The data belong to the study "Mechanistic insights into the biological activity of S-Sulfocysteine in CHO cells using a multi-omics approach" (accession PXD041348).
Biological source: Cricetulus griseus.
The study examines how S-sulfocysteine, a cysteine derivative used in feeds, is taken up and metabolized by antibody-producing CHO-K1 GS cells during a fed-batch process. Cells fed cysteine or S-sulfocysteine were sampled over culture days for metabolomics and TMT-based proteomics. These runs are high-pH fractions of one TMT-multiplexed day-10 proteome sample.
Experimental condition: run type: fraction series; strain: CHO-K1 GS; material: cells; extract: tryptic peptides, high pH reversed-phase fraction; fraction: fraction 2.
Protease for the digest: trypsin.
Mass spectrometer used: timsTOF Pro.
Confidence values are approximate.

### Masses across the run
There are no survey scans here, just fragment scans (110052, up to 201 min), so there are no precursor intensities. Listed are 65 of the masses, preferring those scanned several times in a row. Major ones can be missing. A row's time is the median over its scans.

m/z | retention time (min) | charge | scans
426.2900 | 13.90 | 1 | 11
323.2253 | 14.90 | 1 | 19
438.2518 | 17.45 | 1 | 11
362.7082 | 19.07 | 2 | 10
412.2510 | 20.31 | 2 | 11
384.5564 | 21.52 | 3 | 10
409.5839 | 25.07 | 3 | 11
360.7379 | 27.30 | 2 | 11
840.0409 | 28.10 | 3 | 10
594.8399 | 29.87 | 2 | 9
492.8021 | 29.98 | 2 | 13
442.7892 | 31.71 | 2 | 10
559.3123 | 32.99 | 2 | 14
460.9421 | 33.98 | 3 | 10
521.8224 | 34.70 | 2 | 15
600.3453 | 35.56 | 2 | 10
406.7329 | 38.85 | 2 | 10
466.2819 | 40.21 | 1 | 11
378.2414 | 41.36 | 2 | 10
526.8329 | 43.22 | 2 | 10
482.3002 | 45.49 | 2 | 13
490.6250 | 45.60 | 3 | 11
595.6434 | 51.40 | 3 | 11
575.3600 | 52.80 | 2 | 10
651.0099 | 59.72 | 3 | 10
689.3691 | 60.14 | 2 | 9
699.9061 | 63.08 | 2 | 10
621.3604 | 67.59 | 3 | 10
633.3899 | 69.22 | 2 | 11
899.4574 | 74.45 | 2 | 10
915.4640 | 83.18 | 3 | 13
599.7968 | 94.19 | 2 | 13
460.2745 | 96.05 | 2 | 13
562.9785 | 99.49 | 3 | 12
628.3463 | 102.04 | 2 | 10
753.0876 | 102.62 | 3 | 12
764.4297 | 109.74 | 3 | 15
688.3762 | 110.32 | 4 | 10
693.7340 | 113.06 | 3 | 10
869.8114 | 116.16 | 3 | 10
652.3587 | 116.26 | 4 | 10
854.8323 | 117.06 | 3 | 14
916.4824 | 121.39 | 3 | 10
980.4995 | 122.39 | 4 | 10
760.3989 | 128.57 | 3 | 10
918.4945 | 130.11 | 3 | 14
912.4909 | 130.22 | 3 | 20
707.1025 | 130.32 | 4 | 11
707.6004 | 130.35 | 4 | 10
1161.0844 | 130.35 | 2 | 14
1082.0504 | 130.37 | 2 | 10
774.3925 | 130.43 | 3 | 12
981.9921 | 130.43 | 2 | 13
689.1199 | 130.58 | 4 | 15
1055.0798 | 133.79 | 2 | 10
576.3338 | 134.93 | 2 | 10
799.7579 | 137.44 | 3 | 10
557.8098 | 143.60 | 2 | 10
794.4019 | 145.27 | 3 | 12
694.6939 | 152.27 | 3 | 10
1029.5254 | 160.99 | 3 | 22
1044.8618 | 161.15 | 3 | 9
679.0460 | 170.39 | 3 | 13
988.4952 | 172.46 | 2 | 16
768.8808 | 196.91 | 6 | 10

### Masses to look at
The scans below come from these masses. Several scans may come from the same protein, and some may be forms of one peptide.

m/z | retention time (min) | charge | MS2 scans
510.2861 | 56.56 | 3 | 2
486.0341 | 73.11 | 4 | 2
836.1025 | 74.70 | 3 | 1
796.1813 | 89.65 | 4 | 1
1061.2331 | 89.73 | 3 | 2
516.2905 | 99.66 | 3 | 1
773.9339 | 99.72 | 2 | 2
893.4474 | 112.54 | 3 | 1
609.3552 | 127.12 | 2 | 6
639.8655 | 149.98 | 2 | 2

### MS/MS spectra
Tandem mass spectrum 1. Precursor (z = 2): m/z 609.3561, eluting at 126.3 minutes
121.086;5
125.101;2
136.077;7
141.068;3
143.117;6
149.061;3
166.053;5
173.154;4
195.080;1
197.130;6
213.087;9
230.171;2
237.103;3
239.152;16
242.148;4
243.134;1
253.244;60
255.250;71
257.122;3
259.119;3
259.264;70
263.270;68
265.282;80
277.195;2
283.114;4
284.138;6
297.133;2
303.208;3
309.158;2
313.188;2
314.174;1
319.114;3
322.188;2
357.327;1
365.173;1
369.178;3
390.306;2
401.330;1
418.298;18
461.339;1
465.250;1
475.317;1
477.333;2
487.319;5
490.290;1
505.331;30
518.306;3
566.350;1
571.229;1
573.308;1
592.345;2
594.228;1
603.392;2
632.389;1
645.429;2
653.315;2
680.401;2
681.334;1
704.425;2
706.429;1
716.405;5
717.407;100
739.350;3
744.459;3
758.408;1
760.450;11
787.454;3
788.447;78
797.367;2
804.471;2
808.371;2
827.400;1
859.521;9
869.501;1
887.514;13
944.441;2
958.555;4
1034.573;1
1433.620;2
Best candidate: [TMTpro]-LSPDAVAQL 0.98
Peak identities:
242.148 → y2-H2O
243.134 → y2-NH3
313.188 → y3-H2O
314.174 → y3-NH3
390.306 → a1
418.298 → b1
477.333 → a2
487.319 → b2-H2O
505.331 → b2
717.407 → b4
760.450 → a5
788.447 → b5
859.521 → a6
869.501 → b6-H2O
887.514 → b6
958.555 → b7

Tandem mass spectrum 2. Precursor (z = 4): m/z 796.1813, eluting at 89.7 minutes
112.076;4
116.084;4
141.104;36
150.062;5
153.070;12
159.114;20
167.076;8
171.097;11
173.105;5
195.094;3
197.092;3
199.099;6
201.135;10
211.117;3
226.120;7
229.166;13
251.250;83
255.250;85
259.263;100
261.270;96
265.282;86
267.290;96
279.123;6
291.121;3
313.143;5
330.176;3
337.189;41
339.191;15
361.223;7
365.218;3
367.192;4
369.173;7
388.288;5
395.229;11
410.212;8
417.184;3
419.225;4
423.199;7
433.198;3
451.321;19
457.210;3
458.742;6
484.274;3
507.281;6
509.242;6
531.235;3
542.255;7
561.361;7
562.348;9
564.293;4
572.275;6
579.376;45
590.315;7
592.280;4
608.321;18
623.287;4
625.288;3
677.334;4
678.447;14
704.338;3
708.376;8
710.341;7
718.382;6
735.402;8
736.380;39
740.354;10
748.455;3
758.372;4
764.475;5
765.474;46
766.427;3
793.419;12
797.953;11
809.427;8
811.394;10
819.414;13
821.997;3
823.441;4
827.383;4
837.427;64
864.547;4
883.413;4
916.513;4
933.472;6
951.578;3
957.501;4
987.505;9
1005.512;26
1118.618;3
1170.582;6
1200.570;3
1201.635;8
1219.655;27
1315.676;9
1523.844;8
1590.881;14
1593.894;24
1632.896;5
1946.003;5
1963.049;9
Best candidate: [TMTpro]-DSTQTPAITPQSQPATTNSSVSVQK[TMTpro] 0.90
Peak identities:
451.321 → y1
507.281 → b2
562.348 → y2-NH3
579.376 → y2
590.315 → b3-H2O
608.321 → b3
678.447 → y3
718.382 → b4-H2O
736.380 → b4
748.455 → y4-NH3
765.474 → y4
809.427 → a5
819.414 → b5-H2O
837.427 → b5
864.547 → y5
951.578 → y6
987.505 → b7-H2O
1005.512 → b7
1118.618 → b8
1201.635 → b9-H2O
1219.655 → b9
1632.896 → y13-H2O
1946.003 → y16-NH3
1963.049 → y16

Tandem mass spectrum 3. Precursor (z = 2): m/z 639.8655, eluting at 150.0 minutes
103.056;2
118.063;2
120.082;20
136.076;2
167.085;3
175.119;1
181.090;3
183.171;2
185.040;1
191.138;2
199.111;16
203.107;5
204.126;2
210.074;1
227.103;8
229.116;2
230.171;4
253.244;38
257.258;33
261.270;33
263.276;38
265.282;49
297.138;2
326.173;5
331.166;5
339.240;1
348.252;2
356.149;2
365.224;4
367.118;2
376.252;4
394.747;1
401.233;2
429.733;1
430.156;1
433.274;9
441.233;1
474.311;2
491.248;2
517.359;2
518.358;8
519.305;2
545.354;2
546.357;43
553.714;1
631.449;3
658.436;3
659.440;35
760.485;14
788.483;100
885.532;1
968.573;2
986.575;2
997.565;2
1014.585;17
Best candidate: [TMTpro]-AGLLEPEVF 0.99
Peak identities:
120.082 → imm F
227.103 → EP internal
229.116 → EV internal
326.173 → PEV internal
348.252 → a1
376.252 → b1
433.274 → b2
491.248 → y4
518.358 → a3
546.357 → b3
631.449 → a4
659.440 → b4
760.485 → a5
788.483 → b5
885.532 → b6
1014.585 → b7

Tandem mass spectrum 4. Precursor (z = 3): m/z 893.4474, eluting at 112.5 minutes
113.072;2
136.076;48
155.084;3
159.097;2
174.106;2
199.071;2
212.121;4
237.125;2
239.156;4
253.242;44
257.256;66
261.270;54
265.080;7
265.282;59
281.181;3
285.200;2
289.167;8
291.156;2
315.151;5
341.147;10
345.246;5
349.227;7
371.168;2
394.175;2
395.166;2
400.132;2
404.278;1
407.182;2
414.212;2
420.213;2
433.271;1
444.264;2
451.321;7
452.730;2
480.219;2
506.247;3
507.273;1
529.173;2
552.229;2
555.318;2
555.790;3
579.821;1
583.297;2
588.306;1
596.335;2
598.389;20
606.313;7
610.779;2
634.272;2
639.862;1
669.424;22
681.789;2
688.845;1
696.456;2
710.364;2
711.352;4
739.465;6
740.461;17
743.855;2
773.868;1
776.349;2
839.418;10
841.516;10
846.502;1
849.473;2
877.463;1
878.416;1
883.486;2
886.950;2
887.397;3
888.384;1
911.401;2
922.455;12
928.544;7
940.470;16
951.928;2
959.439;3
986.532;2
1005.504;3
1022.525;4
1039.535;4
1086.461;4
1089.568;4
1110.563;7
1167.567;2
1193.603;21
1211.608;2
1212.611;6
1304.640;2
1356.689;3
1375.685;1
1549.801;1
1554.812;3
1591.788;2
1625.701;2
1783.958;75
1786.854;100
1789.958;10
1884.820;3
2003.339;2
Best candidate: [TMTpro]-QYDQTVATYESC[Carbamidomethyl]STAAFK[TMTpro] 0.99
Peak identities:
136.076 → imm Y
433.271 → b1
451.321 → y1
588.306 → y8^2
596.335 → b2
598.389 → y2
669.424 → y3
711.352 → b3
740.461 → y4
839.418 → b4
841.516 → y5
922.455 → b5-H2O
928.544 → y6
940.470 → b5
1022.525 → b6-NH3
1039.535 → b6
1110.563 → b7
1193.603 → b8-H2O
1211.608 → b8
1304.640 → y9
1356.689 → b9-H2O

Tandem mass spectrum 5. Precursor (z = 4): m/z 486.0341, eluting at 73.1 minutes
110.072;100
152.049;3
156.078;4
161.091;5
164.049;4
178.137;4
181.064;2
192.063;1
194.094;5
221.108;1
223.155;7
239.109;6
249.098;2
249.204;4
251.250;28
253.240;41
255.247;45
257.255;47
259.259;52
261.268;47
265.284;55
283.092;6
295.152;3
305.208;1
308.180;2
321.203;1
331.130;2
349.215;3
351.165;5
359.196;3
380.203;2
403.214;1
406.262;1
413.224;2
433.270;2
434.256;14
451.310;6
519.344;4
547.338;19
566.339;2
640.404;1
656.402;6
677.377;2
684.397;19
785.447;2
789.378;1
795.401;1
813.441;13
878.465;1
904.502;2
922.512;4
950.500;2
Best candidate: [TMTpro]-ELHEHLLAQDK[TMTpro] 0.99
Peak identities:
110.072 → imm H
406.262 → a1
434.256 → b1
519.344 → a2
547.338 → b2
566.339 → y2
656.402 → a3
677.377 → y3-NH3
684.397 → b3
785.447 → a4
813.441 → b4
950.500 → b5

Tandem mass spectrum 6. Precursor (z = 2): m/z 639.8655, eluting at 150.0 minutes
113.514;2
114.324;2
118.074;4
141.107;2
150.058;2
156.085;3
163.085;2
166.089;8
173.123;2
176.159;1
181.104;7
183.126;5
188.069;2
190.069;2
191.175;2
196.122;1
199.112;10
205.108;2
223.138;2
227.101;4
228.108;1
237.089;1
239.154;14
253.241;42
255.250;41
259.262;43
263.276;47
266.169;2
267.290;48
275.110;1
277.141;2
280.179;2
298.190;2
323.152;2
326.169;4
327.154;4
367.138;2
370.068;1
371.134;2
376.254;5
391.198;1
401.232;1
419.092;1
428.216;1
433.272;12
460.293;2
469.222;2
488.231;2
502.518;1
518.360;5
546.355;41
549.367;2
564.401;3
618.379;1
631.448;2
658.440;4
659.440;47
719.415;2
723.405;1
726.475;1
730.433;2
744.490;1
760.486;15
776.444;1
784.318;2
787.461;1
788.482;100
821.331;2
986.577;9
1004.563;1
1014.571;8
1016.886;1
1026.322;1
Same precursor as scan 3 and at about the same time. Shared peaks include that scan's b1, b2, b3, b4, b5 and b7.
Best candidate: [TMTpro]-AGLLEPEVF 0.98
Peak identities:
166.089 → y1
326.169 → PEV internal
376.254 → b1
433.272 → b2
518.360 → a3
546.355 → b3
631.448 → a4
659.440 → b4
760.486 → a5
788.482 → b5
986.577 → a7
1014.571 → b7

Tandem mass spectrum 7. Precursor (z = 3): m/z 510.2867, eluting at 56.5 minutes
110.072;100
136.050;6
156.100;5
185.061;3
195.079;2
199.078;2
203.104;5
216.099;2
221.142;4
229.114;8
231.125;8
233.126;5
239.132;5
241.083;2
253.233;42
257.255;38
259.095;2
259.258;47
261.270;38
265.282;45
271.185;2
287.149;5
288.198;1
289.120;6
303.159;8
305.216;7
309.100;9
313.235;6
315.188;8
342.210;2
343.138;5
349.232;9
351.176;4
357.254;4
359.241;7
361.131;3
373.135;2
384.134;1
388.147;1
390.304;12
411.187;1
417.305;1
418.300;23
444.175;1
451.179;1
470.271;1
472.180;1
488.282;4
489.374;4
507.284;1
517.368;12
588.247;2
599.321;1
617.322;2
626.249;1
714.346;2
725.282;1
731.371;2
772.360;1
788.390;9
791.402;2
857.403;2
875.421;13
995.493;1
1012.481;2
Best candidate: [TMTpro]-LVHSGNEEALR 0.99
Peak identities:
110.072 → imm H
305.216 → whole tag
342.210 → y3-NH3
359.241 → y3
373.135 → NEE internal
388.147 → SGNE internal
390.304 → a1
418.300 → b1
444.175 → NEEA internal
470.271 → y4-H2O
488.282 → y4
489.374 → a2
517.368 → b2
599.321 → y5-H2O
617.322 → y5
714.346 → y6-NH3
731.371 → y6
788.390 → y7
857.403 → y8-H2O
875.421 → y8
1012.481 → y9

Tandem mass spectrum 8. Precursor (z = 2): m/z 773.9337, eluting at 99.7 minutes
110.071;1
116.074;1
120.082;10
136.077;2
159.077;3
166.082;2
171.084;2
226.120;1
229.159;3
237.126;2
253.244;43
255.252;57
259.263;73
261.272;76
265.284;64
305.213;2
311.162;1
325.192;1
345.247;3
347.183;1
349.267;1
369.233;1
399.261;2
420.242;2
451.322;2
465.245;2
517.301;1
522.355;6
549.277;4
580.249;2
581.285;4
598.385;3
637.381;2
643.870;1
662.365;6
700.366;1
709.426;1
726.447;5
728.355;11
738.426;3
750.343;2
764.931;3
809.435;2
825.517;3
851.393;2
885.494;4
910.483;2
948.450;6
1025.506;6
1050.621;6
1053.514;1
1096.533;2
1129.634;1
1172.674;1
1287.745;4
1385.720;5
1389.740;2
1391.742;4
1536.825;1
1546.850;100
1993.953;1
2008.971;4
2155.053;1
Best candidate: [TMTpro]-DELFTDAK[TMTpro] 0.90
Peak identities:
120.082 → imm F
305.213 → whole tag
420.242 → b1
451.322 → y1
522.355 → y2
549.277 → b2
637.381 → y3
662.365 → b3
738.426 → y4
764.931 → prec-H2O^2
809.435 → b4
885.494 → y5
910.483 → b5
1025.506 → b6
1096.533 → b7
1546.850 → prec

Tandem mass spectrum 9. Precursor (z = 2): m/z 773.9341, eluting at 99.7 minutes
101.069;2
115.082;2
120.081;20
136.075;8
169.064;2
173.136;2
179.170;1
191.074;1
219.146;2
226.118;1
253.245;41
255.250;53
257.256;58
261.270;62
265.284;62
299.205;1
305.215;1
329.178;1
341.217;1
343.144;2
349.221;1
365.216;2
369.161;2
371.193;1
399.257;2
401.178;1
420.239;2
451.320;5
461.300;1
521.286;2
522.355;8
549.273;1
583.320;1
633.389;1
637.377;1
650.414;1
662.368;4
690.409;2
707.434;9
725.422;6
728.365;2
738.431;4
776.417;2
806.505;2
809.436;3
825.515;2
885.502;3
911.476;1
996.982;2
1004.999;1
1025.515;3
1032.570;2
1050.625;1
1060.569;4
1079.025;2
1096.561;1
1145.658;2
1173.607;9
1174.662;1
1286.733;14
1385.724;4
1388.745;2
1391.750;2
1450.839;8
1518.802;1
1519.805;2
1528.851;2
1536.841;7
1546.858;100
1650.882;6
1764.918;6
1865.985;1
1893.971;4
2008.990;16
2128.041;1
The same precursor as scan 8 and at about the same time. Recurring here: scan 8's b3, b4, b6, y1, y2, y3, y4 and y5.
Best candidate: [TMTpro]-DELFTDAK[TMTpro] 0.90
Peak identities:
120.081 → imm F
305.215 → whole tag
420.239 → b1
451.320 → y1
521.286 → a2
522.355 → y2
549.273 → b2
637.377 → y3
662.368 → b3
738.431 → y4
809.436 → b4
885.502 → y5
1025.515 → b6
1096.561 → b7
1546.858 → prec
Probable second peptide in the scan: [TMTpro]-TSRPENAIIYSNNEDFQVGQAK[TMTpro] (4+, m/z 773.16): y3 650.414, y4 707.434, y5 806.505, b7 1060.569, b9 1286.733, b11 1536.841, b12 1650.882, b13 1764.918, b14 1893.971, b15 2008.990

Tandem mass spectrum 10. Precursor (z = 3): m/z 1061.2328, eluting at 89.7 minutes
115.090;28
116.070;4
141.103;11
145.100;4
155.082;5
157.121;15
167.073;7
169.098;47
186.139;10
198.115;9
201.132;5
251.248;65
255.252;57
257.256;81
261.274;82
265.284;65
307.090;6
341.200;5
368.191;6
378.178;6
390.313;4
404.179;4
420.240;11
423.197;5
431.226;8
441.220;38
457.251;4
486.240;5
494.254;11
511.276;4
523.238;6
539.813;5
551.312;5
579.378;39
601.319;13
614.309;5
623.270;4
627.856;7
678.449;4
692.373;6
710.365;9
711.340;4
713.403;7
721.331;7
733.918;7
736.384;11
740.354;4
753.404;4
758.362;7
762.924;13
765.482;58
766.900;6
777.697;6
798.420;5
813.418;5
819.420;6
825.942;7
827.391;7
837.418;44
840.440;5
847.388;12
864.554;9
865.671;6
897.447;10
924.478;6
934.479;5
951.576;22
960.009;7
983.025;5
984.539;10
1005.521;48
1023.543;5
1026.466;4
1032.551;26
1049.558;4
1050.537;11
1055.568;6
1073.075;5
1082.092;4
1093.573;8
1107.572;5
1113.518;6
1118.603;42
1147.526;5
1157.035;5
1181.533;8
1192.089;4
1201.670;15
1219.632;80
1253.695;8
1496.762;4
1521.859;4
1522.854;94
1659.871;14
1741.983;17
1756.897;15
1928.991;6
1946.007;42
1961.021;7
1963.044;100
Same neutral mass as scan 2, in a different charge state and at about the same time. Shared peaks include that scan's b8, b9, y2, y3, y4, y5, y6 and y16.
Best candidate: [TMTpro]-DSTQTPAITPQSQPATTNSSVSVQK[TMTpro] 0.99
Peak identities:
141.103 → PA-CO internal
169.098 → PA internal
404.179 → TTNS internal
420.240 → b1
579.378 → y2
678.449 → y3
713.403 → y11^2
736.384 → b4
753.404 → y12-NH3^2
765.482 → y4
819.420 → b5-H2O
825.942 → y13^2
837.418 → b5
864.554 → y5
924.478 → y15-H2O^2
934.479 → b6
951.576 → y6
1005.521 → b7
1023.543 → y17-H2O^2
1032.551 → y17^2
1055.568 → prec-NH3^3
1118.603 → b8
1219.632 → b9
1253.695 → y9
1522.854 → y12
1659.871 → b13
1756.897 → b14
1928.991 → b16
1946.007 → y16-NH3
1963.044 → y16

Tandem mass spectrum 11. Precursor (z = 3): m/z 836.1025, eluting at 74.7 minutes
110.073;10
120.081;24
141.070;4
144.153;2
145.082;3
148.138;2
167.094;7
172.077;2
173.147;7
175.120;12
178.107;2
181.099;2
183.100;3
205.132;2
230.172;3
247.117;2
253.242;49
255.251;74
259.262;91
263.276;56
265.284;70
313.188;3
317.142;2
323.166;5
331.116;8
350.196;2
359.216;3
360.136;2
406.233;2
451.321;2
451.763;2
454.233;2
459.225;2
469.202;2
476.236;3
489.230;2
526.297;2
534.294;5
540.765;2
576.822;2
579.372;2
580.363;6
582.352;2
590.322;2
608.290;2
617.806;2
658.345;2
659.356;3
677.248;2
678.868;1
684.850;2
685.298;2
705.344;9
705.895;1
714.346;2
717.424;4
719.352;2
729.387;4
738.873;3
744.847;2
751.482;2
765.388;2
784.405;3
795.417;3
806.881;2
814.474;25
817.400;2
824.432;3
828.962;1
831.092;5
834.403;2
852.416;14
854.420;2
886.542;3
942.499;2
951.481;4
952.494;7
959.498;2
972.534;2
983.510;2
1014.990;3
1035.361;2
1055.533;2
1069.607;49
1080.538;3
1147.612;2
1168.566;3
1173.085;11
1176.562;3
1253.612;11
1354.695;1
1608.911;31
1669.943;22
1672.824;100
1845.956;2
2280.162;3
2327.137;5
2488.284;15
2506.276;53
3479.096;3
Best candidate: [TMTpro]-NDGNFVEATGQPSAPHEK[TMTpro] 0.99
Peak identities:
110.073 → imm H
120.081 → imm F
359.216 → y3^2
451.321 → y1
526.297 → y7-H2O^2
534.294 → b2
580.363 → y2
590.322 → y8-H2O^2
658.345 → y16^3
705.344 → b4
717.424 → y3
814.474 → y4
834.403 → b5-H2O
852.416 → b5
951.481 → b6
972.534 → y6
1069.607 → y7
1080.538 → b7
2506.276 → prec

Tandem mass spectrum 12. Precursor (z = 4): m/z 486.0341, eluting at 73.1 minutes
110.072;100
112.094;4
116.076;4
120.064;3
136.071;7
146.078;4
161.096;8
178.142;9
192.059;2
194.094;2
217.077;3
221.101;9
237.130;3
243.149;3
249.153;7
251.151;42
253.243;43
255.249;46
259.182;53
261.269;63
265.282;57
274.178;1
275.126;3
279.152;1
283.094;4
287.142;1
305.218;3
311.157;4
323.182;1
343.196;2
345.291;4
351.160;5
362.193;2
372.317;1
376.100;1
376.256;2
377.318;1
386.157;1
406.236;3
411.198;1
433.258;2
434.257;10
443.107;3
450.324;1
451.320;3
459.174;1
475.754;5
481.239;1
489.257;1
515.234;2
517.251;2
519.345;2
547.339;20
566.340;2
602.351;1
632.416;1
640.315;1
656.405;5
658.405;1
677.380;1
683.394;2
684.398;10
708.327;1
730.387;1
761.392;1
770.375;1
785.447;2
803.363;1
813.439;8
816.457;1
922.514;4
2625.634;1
The same precursor as scan 5 and at about the same time. The peaks in common include that scan's b1, b2, b3, b4 and y2.
Best candidate: [TMTpro]-ELHEHLLAQDK[TMTpro] 0.99
Peak identities:
110.072 → imm H
434.257 → b1
451.320 → y1
475.754 → b5^2
517.251 → LHEH internal
519.345 → a2
547.339 → b2
566.340 → y2
656.405 → a3
677.380 → y3-NH3
684.398 → b3
785.447 → a4
813.439 → b4

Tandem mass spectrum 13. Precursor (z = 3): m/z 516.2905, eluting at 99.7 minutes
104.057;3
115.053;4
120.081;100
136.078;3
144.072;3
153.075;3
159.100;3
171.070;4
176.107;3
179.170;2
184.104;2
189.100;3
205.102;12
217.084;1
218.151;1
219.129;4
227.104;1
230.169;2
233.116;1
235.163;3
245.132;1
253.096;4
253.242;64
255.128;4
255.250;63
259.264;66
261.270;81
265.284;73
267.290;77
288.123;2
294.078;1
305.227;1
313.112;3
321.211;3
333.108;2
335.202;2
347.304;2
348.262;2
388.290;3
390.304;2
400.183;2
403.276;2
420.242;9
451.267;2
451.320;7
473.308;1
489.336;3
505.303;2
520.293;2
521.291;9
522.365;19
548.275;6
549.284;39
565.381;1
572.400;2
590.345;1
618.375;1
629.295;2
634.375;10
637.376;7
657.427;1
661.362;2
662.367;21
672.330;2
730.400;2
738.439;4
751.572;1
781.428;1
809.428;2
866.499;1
The same neutral mass as scan 8, at another charge and at about the same time. Shared peaks include scan 8's b1, b2, b3, b4, y1, y2, y3 and y4.
Best candidate: [TMTpro]-DELFTDAK[TMTpro] 0.99
Peak identities:
120.081 → imm F
420.242 → b1
451.320 → y1
521.291 → a2
522.365 → y2
549.284 → b2
634.375 → a3
637.376 → y3
662.367 → b3
738.439 → y4
809.428 → b4

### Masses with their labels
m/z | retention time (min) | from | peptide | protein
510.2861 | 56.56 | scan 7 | [TMTpro]-LVHSGNEEALR | Cpt2
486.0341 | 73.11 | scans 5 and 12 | [TMTpro]-ELHEHLLAQDK[TMTpro] | Cpt2
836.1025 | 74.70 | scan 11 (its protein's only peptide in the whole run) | [TMTpro]-NDGNFVEATGQPSAPHEK[TMTpro] | Ubiquitin carboxyl-terminal hydrolase 50 (G3H045) (rests on one peptide)
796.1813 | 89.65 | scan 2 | [TMTpro]-DSTQTPAITPQSQPATTNSSVSVQK[TMTpro] | Cpt2
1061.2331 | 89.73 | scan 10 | [TMTpro]-DSTQTPAITPQSQPATTNSSVSVQK[TMTpro] | Cpt2
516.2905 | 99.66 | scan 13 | [TMTpro]-DELFTDAK[TMTpro] | Cpt2
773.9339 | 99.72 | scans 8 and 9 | [TMTpro]-DELFTDAK[TMTpro] | Cpt2
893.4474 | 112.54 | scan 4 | [TMTpro]-QYDQTVATYESC[Carbamidomethyl]STAAFK[TMTpro] | Cpt2
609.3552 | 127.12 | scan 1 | [TMTpro]-LSPDAVAQL | Cpt2
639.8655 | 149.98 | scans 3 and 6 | [TMTpro]-AGLLEPEVF | Cpt2

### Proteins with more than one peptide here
- Scans 1, 2, 3, 4, 5, 6, 7, 8, 9, 10, 12 and 13: 7 peptides of Carnitine O-palmitoyltransferase 2, mitochondrial (Cpt2, G3GTN3). These scans cover residues 95-105, 169-177, 233-240, 307-317, 391-415, 462-470 and 479-496 of its 659 residues.